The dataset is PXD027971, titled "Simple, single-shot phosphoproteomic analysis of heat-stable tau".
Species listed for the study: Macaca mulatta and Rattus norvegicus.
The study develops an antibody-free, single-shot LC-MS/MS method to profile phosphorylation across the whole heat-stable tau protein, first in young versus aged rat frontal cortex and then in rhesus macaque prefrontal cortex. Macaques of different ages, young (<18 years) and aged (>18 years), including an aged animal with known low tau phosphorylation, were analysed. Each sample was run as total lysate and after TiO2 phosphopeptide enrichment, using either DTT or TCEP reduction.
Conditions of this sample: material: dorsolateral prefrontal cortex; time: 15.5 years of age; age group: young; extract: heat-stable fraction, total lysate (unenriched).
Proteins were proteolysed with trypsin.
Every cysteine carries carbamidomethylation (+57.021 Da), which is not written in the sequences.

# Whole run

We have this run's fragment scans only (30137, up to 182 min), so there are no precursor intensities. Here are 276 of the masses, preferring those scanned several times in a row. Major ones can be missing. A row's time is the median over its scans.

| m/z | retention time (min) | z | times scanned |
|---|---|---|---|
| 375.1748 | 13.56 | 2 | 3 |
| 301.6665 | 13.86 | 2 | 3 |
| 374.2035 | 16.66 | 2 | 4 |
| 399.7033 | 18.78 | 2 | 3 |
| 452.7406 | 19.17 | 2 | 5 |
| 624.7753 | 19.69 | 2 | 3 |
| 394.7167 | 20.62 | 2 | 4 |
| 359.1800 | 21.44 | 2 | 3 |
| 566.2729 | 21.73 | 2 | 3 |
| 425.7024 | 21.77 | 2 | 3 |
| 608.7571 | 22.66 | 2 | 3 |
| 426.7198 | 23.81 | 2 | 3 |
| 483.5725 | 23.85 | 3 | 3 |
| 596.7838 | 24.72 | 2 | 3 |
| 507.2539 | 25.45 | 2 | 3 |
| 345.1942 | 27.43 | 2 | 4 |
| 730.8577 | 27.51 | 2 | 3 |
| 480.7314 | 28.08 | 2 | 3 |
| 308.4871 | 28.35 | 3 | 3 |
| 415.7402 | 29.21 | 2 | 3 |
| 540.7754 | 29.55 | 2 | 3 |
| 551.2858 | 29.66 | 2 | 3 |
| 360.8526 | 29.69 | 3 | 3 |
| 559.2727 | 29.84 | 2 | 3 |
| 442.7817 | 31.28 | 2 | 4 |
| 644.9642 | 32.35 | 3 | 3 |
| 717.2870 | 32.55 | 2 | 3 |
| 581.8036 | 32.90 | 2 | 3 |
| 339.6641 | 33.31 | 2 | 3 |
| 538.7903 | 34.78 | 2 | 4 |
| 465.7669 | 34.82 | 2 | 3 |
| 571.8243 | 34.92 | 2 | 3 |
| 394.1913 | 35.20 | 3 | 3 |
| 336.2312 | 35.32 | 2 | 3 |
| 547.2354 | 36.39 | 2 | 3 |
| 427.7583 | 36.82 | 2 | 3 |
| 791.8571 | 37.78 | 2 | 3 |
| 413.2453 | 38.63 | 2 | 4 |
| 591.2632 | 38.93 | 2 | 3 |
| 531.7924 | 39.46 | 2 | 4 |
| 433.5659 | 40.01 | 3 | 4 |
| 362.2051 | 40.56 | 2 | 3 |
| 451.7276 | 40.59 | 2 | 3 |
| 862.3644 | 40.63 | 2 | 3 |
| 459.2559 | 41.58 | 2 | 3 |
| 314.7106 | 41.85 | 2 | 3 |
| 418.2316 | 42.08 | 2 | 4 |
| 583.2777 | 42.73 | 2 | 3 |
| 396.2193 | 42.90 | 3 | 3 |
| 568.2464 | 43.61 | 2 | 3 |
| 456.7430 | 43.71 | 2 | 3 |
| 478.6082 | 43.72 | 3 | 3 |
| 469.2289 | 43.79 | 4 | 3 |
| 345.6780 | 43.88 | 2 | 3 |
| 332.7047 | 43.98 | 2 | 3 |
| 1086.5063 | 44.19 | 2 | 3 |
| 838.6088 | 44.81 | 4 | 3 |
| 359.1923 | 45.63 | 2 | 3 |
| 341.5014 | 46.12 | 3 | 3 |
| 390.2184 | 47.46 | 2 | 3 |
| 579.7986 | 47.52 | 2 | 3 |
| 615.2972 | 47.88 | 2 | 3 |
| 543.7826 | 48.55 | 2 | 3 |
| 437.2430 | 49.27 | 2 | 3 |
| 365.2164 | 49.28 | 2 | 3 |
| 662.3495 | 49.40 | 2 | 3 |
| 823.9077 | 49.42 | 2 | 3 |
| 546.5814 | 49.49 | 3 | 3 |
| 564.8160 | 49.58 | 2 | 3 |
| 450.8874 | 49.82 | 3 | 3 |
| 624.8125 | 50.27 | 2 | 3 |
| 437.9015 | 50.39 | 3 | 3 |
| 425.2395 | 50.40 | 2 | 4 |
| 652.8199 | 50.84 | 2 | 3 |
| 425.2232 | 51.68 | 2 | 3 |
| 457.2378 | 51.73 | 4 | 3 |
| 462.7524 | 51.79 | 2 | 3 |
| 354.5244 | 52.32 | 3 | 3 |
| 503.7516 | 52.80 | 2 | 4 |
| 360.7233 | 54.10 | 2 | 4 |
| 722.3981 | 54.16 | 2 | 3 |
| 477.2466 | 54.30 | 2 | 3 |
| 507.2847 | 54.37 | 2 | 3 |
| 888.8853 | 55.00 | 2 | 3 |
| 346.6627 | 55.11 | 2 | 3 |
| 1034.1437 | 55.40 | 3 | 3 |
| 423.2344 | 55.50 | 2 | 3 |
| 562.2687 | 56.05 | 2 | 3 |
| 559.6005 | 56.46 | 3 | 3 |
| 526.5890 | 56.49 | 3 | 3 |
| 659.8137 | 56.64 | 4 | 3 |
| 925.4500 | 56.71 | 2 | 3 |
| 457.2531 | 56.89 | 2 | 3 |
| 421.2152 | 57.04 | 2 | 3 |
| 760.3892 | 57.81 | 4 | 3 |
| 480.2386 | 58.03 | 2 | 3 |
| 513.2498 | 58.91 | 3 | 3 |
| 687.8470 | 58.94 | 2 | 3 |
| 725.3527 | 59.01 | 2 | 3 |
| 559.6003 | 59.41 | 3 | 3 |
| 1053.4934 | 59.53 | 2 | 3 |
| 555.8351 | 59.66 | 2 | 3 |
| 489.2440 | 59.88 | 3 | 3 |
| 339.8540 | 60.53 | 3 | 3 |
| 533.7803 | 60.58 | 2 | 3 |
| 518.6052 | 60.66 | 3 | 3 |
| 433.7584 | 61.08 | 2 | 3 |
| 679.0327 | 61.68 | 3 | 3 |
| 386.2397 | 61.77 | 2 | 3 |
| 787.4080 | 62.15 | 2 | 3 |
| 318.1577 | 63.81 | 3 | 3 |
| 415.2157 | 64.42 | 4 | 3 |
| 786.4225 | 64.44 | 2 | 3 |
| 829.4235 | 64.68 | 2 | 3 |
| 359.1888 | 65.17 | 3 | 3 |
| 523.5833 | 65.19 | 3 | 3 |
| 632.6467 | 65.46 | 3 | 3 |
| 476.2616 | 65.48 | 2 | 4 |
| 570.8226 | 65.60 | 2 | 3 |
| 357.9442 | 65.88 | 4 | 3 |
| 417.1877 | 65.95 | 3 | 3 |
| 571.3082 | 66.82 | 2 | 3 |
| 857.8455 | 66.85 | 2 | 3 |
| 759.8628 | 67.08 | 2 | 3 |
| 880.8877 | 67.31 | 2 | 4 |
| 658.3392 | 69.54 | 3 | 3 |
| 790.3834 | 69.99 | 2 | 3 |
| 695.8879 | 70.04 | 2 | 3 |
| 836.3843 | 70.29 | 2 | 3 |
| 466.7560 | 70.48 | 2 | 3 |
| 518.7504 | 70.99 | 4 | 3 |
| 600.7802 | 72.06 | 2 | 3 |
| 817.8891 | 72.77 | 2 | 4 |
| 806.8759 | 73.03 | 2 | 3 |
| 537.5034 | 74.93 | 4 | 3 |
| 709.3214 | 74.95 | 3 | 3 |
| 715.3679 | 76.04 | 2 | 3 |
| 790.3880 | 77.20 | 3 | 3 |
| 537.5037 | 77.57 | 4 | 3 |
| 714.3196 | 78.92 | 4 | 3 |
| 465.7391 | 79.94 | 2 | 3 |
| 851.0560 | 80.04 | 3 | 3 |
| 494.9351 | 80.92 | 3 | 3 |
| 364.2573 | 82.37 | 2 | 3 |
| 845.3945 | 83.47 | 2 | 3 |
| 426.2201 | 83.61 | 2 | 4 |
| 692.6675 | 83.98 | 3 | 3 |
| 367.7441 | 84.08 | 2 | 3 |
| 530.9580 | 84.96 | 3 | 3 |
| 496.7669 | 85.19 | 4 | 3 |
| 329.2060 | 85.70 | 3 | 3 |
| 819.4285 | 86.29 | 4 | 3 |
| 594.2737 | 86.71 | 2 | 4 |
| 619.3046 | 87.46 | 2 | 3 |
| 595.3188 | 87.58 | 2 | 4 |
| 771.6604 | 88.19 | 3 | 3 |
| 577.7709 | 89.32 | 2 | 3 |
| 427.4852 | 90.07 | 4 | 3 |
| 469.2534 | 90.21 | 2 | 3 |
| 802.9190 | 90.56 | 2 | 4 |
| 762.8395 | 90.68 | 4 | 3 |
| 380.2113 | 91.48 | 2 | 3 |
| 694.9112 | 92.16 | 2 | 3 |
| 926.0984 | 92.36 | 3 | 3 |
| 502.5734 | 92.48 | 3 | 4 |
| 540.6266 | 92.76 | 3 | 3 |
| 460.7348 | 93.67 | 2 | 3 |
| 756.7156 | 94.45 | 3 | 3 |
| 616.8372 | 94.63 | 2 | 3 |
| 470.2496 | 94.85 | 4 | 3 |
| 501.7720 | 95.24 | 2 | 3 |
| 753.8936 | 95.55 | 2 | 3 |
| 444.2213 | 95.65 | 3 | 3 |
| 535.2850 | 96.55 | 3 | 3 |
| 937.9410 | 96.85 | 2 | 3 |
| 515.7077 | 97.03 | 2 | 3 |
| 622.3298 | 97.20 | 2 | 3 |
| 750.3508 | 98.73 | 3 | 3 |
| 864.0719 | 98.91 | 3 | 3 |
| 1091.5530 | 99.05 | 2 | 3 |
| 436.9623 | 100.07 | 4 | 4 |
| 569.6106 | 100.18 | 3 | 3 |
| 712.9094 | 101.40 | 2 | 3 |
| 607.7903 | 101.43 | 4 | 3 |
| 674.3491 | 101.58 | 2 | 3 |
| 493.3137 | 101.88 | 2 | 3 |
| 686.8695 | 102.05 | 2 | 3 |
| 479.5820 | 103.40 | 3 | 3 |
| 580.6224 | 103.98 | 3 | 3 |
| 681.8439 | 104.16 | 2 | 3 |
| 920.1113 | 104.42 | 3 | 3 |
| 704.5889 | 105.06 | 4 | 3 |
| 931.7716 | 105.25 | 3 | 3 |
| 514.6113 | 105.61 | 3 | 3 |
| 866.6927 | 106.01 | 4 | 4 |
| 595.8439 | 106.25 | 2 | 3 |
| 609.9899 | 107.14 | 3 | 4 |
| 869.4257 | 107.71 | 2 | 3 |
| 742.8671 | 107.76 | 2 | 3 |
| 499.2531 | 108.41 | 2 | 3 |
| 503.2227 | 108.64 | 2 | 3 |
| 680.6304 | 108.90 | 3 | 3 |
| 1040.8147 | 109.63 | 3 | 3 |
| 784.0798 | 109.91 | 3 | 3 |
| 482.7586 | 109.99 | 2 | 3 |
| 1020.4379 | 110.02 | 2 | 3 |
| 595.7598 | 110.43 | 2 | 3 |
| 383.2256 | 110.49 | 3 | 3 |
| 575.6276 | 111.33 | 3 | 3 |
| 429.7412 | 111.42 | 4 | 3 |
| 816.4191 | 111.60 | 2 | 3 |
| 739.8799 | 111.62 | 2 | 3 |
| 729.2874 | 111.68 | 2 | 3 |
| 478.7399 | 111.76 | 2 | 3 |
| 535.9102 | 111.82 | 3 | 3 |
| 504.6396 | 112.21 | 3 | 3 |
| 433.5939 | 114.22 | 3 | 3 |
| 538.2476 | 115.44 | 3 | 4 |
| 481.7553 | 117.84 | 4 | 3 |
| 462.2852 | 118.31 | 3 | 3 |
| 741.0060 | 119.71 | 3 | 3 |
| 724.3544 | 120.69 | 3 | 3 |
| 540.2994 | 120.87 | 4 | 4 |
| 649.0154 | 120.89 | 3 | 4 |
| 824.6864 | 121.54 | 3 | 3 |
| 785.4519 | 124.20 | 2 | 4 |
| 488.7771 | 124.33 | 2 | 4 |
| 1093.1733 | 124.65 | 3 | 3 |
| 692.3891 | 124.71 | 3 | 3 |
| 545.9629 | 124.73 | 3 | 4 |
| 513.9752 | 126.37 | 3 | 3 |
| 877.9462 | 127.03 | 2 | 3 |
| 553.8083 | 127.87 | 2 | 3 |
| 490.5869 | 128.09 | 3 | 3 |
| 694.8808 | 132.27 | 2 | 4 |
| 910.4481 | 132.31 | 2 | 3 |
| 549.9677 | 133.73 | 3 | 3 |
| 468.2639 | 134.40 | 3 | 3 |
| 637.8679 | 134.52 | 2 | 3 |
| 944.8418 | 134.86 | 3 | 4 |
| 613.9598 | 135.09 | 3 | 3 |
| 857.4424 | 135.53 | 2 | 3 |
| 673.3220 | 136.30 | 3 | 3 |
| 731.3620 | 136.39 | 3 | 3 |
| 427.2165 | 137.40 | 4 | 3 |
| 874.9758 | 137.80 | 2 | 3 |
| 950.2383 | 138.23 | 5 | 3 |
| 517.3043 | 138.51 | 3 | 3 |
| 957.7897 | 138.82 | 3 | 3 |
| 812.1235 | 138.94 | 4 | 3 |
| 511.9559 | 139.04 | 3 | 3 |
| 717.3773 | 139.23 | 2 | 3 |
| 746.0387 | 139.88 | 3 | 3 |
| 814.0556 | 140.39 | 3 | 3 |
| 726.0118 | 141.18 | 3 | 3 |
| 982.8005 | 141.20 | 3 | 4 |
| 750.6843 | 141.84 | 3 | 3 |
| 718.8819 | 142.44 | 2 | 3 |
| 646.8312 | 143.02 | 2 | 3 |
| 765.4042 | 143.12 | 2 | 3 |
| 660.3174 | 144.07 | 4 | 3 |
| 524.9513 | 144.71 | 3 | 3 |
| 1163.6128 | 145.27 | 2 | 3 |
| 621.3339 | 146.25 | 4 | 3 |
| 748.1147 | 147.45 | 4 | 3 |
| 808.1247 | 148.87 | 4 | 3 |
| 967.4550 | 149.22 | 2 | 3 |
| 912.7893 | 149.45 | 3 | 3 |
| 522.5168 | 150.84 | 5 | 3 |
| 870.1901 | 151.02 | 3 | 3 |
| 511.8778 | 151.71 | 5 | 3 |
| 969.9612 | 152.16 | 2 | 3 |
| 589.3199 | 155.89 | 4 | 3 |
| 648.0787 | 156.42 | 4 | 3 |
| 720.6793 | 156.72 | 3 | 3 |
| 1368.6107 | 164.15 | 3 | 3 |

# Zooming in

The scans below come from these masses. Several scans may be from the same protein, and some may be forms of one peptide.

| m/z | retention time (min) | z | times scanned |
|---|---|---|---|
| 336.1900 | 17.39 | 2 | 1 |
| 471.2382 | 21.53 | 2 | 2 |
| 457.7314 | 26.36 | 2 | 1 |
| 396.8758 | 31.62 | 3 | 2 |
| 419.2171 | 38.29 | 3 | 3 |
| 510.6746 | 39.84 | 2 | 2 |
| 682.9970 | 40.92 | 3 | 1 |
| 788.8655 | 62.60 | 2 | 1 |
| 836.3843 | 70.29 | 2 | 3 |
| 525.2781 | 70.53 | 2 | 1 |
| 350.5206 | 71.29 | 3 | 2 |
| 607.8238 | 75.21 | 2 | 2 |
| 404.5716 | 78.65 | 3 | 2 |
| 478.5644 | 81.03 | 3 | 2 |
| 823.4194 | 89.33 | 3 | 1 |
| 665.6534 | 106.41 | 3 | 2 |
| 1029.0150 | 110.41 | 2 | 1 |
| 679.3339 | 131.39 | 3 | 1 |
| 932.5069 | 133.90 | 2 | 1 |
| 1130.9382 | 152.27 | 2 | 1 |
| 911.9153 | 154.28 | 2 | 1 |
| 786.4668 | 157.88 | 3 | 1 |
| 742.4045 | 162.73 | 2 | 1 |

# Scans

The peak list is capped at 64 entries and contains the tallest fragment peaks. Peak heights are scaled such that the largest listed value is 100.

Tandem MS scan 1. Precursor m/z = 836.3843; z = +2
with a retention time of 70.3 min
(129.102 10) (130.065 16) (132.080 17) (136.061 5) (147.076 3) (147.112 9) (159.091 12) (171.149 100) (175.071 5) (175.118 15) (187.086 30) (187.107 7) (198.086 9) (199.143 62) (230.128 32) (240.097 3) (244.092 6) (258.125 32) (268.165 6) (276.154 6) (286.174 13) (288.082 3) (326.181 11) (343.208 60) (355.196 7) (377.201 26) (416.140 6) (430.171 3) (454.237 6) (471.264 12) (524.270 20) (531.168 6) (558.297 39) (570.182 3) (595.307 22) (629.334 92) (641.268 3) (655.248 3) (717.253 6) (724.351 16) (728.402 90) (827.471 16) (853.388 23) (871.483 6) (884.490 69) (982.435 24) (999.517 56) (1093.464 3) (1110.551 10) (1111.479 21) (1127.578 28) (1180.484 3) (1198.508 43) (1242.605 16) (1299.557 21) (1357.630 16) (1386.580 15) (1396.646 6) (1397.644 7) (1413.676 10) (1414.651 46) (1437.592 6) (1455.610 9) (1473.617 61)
Fragment ions:
y1+	147.112
y2+	276.154
y3+	377.201
y4+	524.270
y5+	595.307
y6+	724.351
y7+	853.388
y8+	982.435
y9+	1111.479
y10+	1198.508
y11+	1299.557
y12+	1386.580
y13+	1473.617
b2+	199.143
b3+	286.174
y1-H2O+	129.102
y9-H2O+	1093.464
y10-H2O+	1180.484
y11-H2O++	641.268
y13-H2O+	1455.610
b3-H2O+	268.165
b4-H2O+	355.196
a2+	171.149
First choice: VVSSTSEEEEAFTEK
How sure: 99%

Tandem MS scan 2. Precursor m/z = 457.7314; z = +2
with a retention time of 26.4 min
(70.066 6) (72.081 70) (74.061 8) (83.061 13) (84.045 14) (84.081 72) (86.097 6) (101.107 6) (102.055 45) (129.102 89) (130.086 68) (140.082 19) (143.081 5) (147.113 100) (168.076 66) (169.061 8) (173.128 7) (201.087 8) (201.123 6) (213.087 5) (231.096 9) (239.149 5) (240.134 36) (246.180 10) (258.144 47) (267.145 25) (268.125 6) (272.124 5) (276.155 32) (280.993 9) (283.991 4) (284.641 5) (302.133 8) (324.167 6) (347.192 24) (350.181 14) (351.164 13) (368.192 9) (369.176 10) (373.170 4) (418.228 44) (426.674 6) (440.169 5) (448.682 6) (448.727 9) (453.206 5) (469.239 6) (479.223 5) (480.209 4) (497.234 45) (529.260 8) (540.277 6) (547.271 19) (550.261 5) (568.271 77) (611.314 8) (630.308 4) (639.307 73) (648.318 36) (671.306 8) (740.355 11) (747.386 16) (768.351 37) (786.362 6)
Fragment ions:
y1+	147.113
y2+	276.155
y3+	347.192
y5+	547.271
b2+	240.134
b3+	368.192
b5+	568.271
b5++	284.641
b6+	639.307
b7+	768.351
y1-H2O+	129.102
y1-NH3+	130.086
y2-H2O+	258.144
y5-H2O+	529.260
b3-H2O+	350.181
b3-NH3+	351.164
b5-H2O+	550.261
a1+	84.045
a5+	540.277
a6+	611.314
a7+	740.355
precursor-H2O++	448.727
internal-AE	201.087
internal-AEA	272.124
K-NH3 immonium	84.081
K immonium	101.107
E immonium	102.055
First choice: (pyro)-QKQAEAEK
How sure: 65%
Lower-ranked matches: (pyro)-QKAQEAEK - 10%
The peaks leave doubt about the order of one residue pair.

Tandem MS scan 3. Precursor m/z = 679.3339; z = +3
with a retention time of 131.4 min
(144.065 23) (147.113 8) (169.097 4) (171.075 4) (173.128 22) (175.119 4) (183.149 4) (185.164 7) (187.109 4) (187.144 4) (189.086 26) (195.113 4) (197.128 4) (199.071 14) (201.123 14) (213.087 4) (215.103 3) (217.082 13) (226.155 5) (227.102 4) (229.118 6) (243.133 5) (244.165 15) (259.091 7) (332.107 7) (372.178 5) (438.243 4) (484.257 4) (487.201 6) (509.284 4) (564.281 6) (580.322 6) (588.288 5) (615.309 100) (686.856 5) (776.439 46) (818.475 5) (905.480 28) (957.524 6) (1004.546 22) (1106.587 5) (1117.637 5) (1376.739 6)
Fragment ions:
y1+	147.113
y2+	244.165
y4+	438.243
y5+	509.284
y6+	580.322
y8+	776.439
y9+	905.480
y10+	1004.546
y11+	1117.637
b2+	217.082
y2-H2O+	226.155
b2-H2O+	199.071
a2+	189.086
internal-SED	332.107
internal-IEE	372.178
internal-EDIE	487.201
First choice: DTSEDIEELVEPVAAHGPK
How sure: 99%

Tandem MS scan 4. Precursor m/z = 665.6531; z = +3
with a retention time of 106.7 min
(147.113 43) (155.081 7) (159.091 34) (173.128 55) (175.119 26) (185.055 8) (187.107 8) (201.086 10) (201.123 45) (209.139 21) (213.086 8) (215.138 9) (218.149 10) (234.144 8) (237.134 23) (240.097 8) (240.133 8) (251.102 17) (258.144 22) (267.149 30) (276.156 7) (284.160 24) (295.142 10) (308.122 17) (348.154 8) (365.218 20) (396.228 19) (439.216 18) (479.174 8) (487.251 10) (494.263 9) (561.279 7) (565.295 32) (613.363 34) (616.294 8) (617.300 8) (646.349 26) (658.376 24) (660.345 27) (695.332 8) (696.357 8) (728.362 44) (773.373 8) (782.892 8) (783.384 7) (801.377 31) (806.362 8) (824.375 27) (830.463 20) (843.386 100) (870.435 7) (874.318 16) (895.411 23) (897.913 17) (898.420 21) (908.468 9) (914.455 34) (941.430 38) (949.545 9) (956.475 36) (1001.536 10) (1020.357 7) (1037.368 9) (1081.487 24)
Fragment ions:
y1+	147.113
y2+	276.156
y3+	439.216
y5+	695.332
y6+	824.375
y7+	895.411
y8+	1081.487
y12++	782.892
y14++	897.913
y15++	941.430
b2+	201.123
b7+	801.377
b8+	914.455
y2-H2O+	258.144
y6-H2O+	806.362
a2+	173.128
a7+	773.373
W immonium	159.091
y14++ 13C	898.420
First choice: LSDDDRVIWAEQQYEK
How sure: 99%

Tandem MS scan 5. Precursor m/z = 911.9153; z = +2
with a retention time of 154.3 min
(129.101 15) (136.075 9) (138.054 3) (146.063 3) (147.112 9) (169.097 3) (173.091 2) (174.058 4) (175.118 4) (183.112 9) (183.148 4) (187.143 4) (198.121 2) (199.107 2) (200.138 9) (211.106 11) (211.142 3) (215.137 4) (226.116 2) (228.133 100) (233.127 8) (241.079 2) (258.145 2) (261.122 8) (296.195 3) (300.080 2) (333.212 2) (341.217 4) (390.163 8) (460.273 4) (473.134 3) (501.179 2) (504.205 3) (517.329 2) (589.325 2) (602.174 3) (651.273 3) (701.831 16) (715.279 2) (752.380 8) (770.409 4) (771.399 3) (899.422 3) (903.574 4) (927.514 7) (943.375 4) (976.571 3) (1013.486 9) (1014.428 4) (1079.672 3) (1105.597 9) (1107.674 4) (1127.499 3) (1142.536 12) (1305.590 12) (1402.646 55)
Fragment ions:
y1+	147.112
y4+	460.273
y6+	752.380
y8+	1013.486
y9+	1142.536
b2+	228.133
b3+	341.217
y1-H2O+	129.101
y2-H2O+	258.145
b2-NH3+	211.106
a2+	200.138
internal-IP-CO	183.148
internal-IP	211.142
Y immonium	136.075
First choice: LNIPY(ph)ENFYEALEK
How sure: 99%

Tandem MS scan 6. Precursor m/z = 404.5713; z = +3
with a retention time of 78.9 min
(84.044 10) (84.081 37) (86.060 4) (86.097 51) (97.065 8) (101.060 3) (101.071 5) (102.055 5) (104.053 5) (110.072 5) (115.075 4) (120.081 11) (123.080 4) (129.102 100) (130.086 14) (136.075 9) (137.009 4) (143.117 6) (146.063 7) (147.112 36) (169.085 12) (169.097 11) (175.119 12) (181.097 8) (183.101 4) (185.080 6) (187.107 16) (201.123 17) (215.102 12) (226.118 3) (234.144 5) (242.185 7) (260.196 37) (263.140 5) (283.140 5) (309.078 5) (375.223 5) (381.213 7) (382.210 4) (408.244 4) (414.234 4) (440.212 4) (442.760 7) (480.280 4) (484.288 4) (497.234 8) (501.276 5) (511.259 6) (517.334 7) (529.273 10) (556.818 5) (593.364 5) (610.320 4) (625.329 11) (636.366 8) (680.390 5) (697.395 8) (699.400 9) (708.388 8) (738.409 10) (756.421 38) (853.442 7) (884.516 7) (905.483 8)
Fragment ions:
y1+	147.112
y2+	260.196
y3+	375.223
y6+	699.400
y7+	756.421
y8+	884.516
y8++	442.760
y10++	556.818
b2+	215.102
b7+	738.409
y1-H2O+	129.102
y1-NH3+	130.086
y2-H2O+	242.185
a2+	187.107
internal-GPQ	283.140
internal-DLKG	414.234
internal-PQVD	440.212
Q-NH3 immonium	84.044
K-NH3 immonium	84.081
L/I immonium	86.097
Q immonium	101.071
First choice: VDLKGPQVDIK
How sure: 99%

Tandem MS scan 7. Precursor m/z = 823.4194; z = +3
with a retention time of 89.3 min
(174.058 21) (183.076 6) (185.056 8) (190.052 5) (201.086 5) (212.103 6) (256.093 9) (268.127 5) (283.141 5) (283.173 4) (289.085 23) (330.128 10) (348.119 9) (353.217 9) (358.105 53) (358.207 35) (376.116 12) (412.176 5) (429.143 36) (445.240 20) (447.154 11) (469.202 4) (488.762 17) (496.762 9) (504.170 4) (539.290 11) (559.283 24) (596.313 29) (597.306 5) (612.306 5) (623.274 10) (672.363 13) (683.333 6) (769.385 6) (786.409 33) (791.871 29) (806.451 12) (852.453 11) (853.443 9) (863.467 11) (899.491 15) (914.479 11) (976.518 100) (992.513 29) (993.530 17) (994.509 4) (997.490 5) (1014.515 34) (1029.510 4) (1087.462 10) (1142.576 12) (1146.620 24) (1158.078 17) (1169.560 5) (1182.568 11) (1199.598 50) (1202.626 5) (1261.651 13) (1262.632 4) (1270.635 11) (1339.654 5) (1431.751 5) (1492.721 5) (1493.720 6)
Fragment ions:
y5+	539.290
y6+	596.313
y8+	806.451
y9+	863.467
y10+	976.518
y10++	488.762
y12+	1146.620
y19++	914.479
y21++	993.530
b3+	268.127
b5+	412.176
b17+	1492.721
b8-H2O+	623.274
internal-PGK	283.173
b17+ 13C	1493.720
First choice: GPP(ox)GSAGTPGKDGLNGLP(ox)GPIGPP(ox)GPR
How sure: 35%

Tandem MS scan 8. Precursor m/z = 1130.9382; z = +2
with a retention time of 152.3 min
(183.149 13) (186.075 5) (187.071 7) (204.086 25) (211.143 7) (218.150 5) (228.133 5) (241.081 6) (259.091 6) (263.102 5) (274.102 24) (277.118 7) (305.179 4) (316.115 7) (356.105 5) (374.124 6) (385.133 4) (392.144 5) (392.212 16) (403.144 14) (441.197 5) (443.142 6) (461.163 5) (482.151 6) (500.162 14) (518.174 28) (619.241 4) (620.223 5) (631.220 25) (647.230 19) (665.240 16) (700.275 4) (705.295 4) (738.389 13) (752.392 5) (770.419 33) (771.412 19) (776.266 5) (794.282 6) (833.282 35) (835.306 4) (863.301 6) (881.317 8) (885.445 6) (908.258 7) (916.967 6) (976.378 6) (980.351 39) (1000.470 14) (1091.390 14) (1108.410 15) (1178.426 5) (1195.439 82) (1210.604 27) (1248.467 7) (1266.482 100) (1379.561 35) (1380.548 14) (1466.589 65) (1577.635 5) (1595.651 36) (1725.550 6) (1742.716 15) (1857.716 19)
Fragment ions:
y2+	218.150
y3+	305.179
y4+	392.212
y12+	1380.548
b3+	274.102
b4+	403.144
b5+	518.174
b6+	665.240
b7+	794.282
b8+	881.317
y9-H2O+	1091.390
y10-H2O+	1178.426
b4-H2O+	385.133
b5-H2O+	500.162
b6-H2O+	647.230
b7-H2O+	776.266
b8-H2O+	863.301
b9-H2O+	976.378
internal-GEE	316.115
internal-EDF	392.144
First choice: SGEEDFESLASQFS(ph)DCSSAK
How sure: 65%
Lower-ranked matches: SGEEDFESLAS(ph)QFSDCSSAK - 20%
Same sequence; the site is what is uncertain.

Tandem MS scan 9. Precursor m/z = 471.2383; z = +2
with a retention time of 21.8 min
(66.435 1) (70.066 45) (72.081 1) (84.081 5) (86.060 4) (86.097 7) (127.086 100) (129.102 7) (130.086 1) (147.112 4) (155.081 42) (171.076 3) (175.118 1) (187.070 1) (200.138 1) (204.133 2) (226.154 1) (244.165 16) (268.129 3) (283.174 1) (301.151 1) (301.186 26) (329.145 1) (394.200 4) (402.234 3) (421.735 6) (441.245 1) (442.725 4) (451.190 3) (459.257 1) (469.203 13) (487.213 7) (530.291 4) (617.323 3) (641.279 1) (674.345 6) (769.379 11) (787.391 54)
Fragment ions:
y1+	147.112
y2+	204.133
y3+	301.186
y4+	402.234
y5+	459.257
y6+	530.291
y7+	617.323
y8+	674.345
y9+	787.391
y9++	394.200
y10++	442.725
b2+	155.081
b3+	268.129
y1-H2O+	129.102
y1-NH3+	130.086
y3-H2O+	283.174
y5-H2O+	441.245
y9-H2O+	769.379
a2+	127.086
internal-P(ox)G	171.076
internal-P(ox)GSA	329.145
internal-P(ox)GSAGT	487.213
P immonium	70.066
K-NH3 immonium	84.081
First choice: GPP(ox)GSAGTPGK
How sure: 90%

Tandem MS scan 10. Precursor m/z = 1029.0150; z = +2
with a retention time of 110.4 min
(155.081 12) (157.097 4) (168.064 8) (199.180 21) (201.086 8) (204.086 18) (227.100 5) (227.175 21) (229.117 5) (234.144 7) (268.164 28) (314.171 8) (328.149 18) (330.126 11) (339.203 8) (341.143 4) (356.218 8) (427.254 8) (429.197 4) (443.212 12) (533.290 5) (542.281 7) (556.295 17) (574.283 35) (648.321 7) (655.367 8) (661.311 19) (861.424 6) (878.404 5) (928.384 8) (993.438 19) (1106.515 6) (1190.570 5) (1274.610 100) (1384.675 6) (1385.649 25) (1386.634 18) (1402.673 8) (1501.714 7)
Fragment ions:
y2+	234.144
y5+	533.290
y6+	648.321
y8+	878.404
y9+	993.438
y10+	1106.515
y12+	1274.610
y13+	1402.673
y14+	1501.714
b2+	227.175
b3+	356.218
b4+	427.254
b5+	556.295
b6+	655.367
y13-H2O+	1384.675
y13-NH3+	1385.649
a2+	199.180
internal-EA	201.086
internal-EV	229.117
internal-LEA	314.171
internal-EAE	330.126
internal-EAEV	429.197
internal-LEAE	443.212
First choice: LLEAEVQPAIN(deam)TEDADLSK
How sure: 98%

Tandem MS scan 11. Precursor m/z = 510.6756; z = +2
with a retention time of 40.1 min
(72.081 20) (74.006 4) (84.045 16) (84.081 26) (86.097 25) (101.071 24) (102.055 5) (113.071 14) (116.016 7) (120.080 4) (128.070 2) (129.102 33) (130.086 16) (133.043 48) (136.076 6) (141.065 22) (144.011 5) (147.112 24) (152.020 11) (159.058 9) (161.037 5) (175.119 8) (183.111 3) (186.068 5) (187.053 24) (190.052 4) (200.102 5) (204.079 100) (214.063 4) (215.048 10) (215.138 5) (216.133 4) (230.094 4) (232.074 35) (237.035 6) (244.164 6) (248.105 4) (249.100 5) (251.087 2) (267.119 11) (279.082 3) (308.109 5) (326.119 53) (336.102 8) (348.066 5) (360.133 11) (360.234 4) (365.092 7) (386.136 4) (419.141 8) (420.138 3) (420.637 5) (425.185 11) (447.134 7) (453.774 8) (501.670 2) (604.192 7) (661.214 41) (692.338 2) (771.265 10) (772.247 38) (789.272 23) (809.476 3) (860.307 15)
Fragment ions: nothing assigned
First choice: none found

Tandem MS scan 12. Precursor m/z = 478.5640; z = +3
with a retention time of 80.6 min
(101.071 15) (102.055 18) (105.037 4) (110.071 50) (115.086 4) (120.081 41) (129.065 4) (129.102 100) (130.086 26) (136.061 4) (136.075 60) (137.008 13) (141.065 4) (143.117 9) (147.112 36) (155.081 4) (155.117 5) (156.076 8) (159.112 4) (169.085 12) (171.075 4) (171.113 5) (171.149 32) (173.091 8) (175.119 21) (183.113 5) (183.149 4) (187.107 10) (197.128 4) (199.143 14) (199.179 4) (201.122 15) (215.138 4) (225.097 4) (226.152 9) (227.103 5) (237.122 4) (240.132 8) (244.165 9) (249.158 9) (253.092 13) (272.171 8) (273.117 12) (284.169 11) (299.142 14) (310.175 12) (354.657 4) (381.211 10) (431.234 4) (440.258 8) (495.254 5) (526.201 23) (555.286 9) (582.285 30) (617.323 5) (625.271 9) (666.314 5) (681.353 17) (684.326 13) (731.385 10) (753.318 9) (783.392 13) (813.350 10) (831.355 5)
Fragment ions:
y1+	147.112
y2+	310.175
y3+	381.211
y4+	495.254
y5+	582.285
y6+	681.353
b4+	526.201
b5+	625.271
y1-H2O+	129.102
y1-NH3+	130.086
internal-SNA	273.117
Q immonium	101.071
H immonium	110.071
Y immonium	136.075
First choice: SWHDVQVSNAYK
How sure: 99%

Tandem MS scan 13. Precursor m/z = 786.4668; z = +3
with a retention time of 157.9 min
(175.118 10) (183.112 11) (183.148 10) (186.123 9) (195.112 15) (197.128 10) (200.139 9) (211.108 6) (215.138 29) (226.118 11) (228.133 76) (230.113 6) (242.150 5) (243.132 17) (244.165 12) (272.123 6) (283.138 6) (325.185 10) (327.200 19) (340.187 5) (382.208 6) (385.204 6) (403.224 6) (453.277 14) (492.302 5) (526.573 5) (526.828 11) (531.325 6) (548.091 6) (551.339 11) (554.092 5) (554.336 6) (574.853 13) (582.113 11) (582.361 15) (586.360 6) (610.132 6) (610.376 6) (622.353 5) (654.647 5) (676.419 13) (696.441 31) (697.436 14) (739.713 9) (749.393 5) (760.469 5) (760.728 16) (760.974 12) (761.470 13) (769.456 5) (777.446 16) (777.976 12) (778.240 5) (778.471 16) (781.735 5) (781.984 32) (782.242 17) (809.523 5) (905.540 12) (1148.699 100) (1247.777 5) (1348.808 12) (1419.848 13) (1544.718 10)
Fragment ions:
y2+	244.165
y6+	696.441
y7+	809.523
y10+	1148.699
y10++	574.853
y11+	1247.777
y12+	1348.808
b2+	228.133
b3+	327.200
y5-NH3+	582.361
b2-NH3+	211.108
a2+	200.139
internal-VAA	242.150
internal-AAE	272.123
internal-PQV	325.185
internal-PLE	340.187
internal-AAEL	385.204
internal-PQVK	453.277
First choice: LNVAAELVQATVPLELPQVKPK
How sure: 90%

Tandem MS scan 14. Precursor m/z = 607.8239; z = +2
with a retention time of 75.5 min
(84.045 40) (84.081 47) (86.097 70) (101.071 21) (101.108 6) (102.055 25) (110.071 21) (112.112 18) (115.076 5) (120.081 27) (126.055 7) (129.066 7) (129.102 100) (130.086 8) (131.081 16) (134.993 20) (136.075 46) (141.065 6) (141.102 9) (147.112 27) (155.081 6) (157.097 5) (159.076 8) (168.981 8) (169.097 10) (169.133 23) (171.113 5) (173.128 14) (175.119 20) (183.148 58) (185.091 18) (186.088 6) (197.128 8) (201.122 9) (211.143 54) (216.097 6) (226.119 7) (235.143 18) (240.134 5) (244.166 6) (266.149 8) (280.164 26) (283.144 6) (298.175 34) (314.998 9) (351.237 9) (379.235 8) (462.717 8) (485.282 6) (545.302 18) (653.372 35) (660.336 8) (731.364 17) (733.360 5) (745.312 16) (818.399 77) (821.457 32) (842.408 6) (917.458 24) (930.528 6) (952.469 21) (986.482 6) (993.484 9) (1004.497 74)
Fragment ions: nothing assigned
First choice: no reliable match

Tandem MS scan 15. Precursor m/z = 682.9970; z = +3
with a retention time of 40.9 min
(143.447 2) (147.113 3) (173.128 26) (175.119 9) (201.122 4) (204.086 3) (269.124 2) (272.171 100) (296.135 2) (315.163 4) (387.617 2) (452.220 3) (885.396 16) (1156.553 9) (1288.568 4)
Fragment ions:
y1+	175.119
y2+	272.171
y11+	1156.553
b2+	201.122
b3+	315.163
a2+	173.128
First choice: TVNATGSSATPGSTDKPSDPR isolated at M+1
How sure: 90%

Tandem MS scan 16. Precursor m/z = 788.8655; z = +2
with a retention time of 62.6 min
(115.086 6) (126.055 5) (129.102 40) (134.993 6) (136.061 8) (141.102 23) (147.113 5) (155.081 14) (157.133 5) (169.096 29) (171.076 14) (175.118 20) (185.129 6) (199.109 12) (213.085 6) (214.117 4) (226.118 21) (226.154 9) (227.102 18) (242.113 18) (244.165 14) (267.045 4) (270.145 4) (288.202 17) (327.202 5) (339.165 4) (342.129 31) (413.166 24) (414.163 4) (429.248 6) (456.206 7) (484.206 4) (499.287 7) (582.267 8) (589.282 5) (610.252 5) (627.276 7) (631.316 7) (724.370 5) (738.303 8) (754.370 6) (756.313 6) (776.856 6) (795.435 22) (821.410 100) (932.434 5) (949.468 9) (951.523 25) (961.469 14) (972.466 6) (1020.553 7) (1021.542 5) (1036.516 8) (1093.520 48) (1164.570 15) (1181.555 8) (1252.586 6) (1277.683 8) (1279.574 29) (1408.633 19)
Fragment ions:
y1+	175.118
y2+	288.202
y6+	724.370
y7+	821.410
y8+	949.468
y9+	1036.516
y10+	1093.520
y11+	1164.570
y12+	1279.574
y13+	1408.633
b2+	169.096
b4+	413.166
b5+	484.206
b8+	756.313
y8-NH3+	932.434
b7-H2O+	610.252
b8-H2O+	738.303
a2+	141.102
a3+	270.145
a5+	456.206
internal-PG	155.081
internal-PE-CO	199.109
internal-QP	226.118
internal-PE	227.102
internal-PGS	242.113
internal-PED	342.129
First choice: APEDAGSQPGSYEIR
How sure: 99%

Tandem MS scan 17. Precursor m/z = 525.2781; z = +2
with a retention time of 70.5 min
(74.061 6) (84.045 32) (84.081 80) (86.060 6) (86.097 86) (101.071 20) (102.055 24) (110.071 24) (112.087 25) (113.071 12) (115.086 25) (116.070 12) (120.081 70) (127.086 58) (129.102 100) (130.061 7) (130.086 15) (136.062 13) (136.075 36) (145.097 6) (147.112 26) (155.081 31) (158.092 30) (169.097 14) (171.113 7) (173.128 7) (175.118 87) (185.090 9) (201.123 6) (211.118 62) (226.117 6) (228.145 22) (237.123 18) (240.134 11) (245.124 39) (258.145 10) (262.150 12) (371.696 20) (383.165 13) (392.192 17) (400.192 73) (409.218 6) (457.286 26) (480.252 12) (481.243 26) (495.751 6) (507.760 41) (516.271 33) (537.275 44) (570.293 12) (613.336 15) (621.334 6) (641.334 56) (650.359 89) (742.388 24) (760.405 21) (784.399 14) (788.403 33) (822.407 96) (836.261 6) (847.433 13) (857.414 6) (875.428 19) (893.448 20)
Fragment ions:
y1+	175.118
y2+	262.150
y3+	409.218
y4+	480.252
y5+	537.275
y6+	650.359
y8+	822.407
b2+	228.145
b4+	400.192
b6+	570.293
b7+	641.334
b8+	788.403
b9+	875.428
y1-NH3+	158.092
y2-NH3+	245.124
y3-NH3+	392.192
y9-NH3++	481.243
b2-NH3+	211.118
b4-NH3+	383.165
a7+	613.336
a8+	760.405
a9+	847.433
precursor-H2O++	516.271
internal-LG	171.113
L/I immonium	86.097
R-NH3 immonium	112.087
F immonium	120.081
First choice: ARGDLGAFSR
How sure: 99%

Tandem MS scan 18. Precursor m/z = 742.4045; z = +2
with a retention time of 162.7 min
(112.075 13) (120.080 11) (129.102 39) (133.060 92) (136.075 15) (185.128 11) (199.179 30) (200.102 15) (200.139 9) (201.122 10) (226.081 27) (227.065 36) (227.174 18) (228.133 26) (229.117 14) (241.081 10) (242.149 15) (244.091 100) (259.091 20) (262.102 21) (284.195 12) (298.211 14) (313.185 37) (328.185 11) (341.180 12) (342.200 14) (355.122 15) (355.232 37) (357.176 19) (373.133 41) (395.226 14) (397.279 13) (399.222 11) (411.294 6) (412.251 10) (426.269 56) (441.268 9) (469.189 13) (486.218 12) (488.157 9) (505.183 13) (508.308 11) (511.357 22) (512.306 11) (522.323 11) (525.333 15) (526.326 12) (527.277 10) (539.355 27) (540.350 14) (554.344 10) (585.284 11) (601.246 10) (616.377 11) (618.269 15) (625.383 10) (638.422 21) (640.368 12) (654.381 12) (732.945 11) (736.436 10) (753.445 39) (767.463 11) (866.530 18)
Fragment ions:
y1+	133.060
y2+	262.102
y4+	505.183
y5+	618.269
b2+	227.174
b3+	355.232
b4+	426.269
b5+	539.355
b6+	638.422
b7+	753.445
b8+	866.530
y2-H2O+	244.091
y3-H2O+	373.133
y4-NH3+	488.157
y5-NH3+	601.246
b5-NH3+	522.323
a2+	199.179
a5+	511.357
internal-AL	185.128
internal-QA	200.102
internal-LN-CO	200.139
internal-DI-CO	201.122
internal-LN	228.133
internal-DI	229.117
internal-EE-H2O	241.081
internal-LQ	242.149
internal-EE	259.091
internal-ALV	284.195
internal-LQA	313.185
internal-LVD	328.185
internal-DIL	342.200
internal-LNE	357.176
internal-ALVD	399.222
internal-QALV	412.251
internal-LVDI	441.268
internal-LNEE	486.218
First choice: LLQALVDILNEEN
How sure: 99%

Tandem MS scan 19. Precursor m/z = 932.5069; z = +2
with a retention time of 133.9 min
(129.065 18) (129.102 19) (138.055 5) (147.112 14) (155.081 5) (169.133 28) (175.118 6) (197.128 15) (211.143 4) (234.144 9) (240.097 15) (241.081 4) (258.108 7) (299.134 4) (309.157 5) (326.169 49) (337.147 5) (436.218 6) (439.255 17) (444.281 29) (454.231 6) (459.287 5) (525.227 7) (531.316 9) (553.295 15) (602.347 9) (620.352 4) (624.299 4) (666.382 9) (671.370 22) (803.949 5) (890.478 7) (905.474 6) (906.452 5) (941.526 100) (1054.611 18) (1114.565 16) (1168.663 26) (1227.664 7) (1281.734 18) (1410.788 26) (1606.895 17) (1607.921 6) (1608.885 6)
Fragment ions:
y1+	147.112
y2+	234.144
y4+	444.281
y5+	531.316
y6+	602.347
y9+	941.526
y10+	1054.611
y11+	1168.663
y12+	1281.734
y13+	1410.788
y15+	1606.895
y15++	803.949
b2+	258.108
b4+	454.231
y1-H2O+	129.102
b2-H2O+	240.097
b2-NH3+	241.081
b3-H2O+	337.147
b4-H2O+	436.218
b8-H2O+	905.474
b8-NH3+	906.452
internal-PV-CO	169.133
internal-PV	197.128
internal-LP	211.143
internal-PVE	326.169
internal-PVEL	439.255
internal-PVELN	553.295
internal-PVELNL	666.382
First choice: EQPVELNLPLEASPISK
How sure: 99%

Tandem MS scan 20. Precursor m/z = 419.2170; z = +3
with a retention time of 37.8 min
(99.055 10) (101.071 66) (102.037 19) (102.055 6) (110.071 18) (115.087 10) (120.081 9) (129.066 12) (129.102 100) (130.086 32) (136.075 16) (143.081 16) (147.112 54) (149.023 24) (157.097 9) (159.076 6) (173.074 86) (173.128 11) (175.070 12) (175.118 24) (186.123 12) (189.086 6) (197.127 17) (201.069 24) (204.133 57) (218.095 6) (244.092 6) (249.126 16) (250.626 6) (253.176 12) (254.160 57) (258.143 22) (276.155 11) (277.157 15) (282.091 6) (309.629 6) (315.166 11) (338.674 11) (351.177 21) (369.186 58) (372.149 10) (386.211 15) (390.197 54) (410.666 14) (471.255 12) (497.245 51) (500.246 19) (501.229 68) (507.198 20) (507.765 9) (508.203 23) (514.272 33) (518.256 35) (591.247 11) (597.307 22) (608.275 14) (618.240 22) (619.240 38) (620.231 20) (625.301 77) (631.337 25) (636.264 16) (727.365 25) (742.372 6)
Fragment ions: nothing assigned
First choice: no confident match

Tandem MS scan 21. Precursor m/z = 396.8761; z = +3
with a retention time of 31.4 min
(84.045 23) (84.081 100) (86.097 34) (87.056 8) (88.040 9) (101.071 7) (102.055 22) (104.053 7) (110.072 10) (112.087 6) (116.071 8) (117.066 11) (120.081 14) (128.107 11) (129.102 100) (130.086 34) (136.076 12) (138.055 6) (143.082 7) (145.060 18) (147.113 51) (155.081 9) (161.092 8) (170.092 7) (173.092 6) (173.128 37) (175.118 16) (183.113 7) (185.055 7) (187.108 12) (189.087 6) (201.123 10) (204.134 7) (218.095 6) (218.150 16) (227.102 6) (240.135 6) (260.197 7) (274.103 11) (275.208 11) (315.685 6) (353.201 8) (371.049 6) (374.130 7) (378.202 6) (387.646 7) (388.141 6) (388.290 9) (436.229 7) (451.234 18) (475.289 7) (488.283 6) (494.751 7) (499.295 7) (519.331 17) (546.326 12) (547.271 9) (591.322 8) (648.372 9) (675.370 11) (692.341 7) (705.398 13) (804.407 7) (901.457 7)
Fragment ions:
y1+	147.113
y2+	218.150
y5+	547.271
y6+	675.370
y7+	804.407
y8+	901.457
y8++	451.234
y9++	494.751
b2+	201.123
y1-H2O+	129.102
y1-NH3+	130.086
b2-H2O+	183.113
a2+	173.128
E-H2O immonium	84.045
K-NH3 immonium	84.081
E immonium	102.055
First choice: VTSPEKAEEAK
How sure: 99%
Likely co-fragmented peptide: SGEMIKK, charge 2, m/z 396.72; its peaks: b2+ 145.060, b3+ 274.103, y2+ 275.208, y3+ 388.290, y4+ 519.331, y5+ 648.372, y6+ 705.398

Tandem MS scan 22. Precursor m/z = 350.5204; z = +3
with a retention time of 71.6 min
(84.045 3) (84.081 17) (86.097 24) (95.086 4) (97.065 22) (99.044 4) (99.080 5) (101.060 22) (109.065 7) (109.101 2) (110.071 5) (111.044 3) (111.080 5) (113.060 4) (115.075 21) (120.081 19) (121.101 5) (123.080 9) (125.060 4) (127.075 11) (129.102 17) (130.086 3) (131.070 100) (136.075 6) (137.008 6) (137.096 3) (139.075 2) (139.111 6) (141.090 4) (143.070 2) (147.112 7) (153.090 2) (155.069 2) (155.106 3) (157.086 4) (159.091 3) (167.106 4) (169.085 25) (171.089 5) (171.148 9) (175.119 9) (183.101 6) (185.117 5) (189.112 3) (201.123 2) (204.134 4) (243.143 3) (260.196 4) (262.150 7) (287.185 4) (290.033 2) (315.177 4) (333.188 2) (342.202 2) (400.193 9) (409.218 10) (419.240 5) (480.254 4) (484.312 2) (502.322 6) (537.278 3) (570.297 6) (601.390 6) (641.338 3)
The same neutral mass as scan 17, at another charge. Recurring here: that scan's b4+, b6+, b7+, y1+, y2+, y3+, y4+ and y5+.
Fragment ions:
y1+	175.119
y2+	262.150
y3+	409.218
y4+	480.254
y5+	537.278
b4+	400.193
b6+	570.297
b7+	641.338
L/I immonium	86.097
F immonium	120.081
First choice: ARGDLGAFSR
How sure: 99%

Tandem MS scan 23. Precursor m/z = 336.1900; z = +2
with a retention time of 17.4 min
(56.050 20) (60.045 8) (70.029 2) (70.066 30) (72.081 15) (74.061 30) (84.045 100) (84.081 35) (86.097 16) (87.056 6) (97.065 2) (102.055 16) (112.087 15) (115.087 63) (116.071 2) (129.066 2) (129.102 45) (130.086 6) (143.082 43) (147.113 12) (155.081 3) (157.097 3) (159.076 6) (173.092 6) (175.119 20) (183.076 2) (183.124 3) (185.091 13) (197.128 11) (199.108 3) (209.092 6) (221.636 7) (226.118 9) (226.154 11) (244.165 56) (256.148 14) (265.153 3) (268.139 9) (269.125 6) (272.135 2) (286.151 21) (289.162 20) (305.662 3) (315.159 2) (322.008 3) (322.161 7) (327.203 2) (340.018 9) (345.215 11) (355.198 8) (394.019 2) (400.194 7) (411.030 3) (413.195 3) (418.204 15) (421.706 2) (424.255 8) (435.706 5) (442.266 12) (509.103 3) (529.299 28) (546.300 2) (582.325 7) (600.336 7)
Fragment ions:
y1+	147.113
y2+	244.165
y3+	345.215
y4+	442.266
y4++	221.636
y5+	529.299
y5++	265.153
y6+	600.336
b2+	143.082
y1-H2O+	129.102
y1-NH3+	130.086
y2-H2O+	226.154
y3-H2O+	327.203
y4-H2O+	424.255
y5-H2O++	256.148
y6-H2O+	582.325
a2+	115.087
S immonium	60.045
P immonium	70.066
T immonium	74.061
K-NH3 immonium	84.081
First choice: AASPTPK
How sure: 99%

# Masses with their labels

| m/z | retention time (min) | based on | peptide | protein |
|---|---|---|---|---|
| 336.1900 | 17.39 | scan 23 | AASPTPK | Zinc finger piccolo-type domain-containing protein (G7MIM0) |
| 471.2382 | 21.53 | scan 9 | GPP(ox)GSAGTPGK | COL1A1 |
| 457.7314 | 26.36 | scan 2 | (pyro)-QKQAEAEK (uncertain) | - |
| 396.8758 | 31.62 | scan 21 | VTSPEKAEEAK | Arpp19 |
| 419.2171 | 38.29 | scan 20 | unassigned | - |
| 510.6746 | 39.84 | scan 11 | unassigned | - |
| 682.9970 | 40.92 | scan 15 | TVNATGSSATPGSTDKPSDPR isolated at M+1 | ZC3H4 |
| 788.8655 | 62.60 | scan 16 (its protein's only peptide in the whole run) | APEDAGSQPGSYEIR | HEBP2 (rests on one peptide) |
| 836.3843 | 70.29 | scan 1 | VVSSTSEEEEAFTEK | Oxidation resistance protein 1 (A0A8J8Y6V7) |
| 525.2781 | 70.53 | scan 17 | ARGDLGAFSR | PIN1 |
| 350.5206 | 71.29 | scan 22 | ARGDLGAFSR | PIN1 |
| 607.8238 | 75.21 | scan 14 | unassigned | - |
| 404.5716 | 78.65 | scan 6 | VDLKGPQVDIK | AHNAK2 |
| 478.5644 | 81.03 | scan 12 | SWHDVQVSNAYK | a variant or close relative of Tumor protein D54 (A0A8J8XTN6) |
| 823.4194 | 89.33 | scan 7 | GPP(ox)GSAGTPGKDGLNGLP(ox)GPIGPP(ox)GPR (only a guess) | COL1A1, if the peptide is right |
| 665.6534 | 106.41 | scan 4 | LSDDDRVIWAEQQYEK | Neuroendocrine convertase 1 (G7MVG7) |
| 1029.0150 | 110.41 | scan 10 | LLEAEVQPAIN(deam)TEDADLSK | AKAP5 |
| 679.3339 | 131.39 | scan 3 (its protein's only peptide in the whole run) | DTSEDIEELVEPVAAHGPK | Psmd1 (rests on one peptide) |
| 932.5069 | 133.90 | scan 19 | EQPVELNLPLEASPISK | AHNAK2 |
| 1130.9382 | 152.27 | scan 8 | SGEEDFESLASQFS(ph)DCSSAK (site uncertain) | PIN1 |
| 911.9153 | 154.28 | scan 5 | LNIPY(ph)ENFYEALEK | Neuroendocrine convertase 1 (G7MVG7) |
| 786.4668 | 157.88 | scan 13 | LNVAAELVQATVPLELPQVKPK | AVEN |
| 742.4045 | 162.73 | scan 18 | LLQALVDILNEEN | Neuroendocrine convertase 1 (G7MVG7) |

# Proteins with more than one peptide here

- Scans 4, 5 and 18: 3 peptides of Neuroendocrine convertase 1 (EGK_16709, G7MVG7). These scans cover residues 90-105, 693-706 and 741-753 of its 753 residues.
- Scans 6 and 19: 2 peptides of AHNAK nucleoprotein 2 (AHNAK2, A0A5F7ZVU6). These scans cover residues 664-674 and 5609-5625 of its 5953 residues.
- Scans 8, 17 and 22: 2 peptides of Peptidyl-prolyl cis-trans isomerase (PIN1, I2CYP4). These scans cover residues 98-127 of its 163 residues.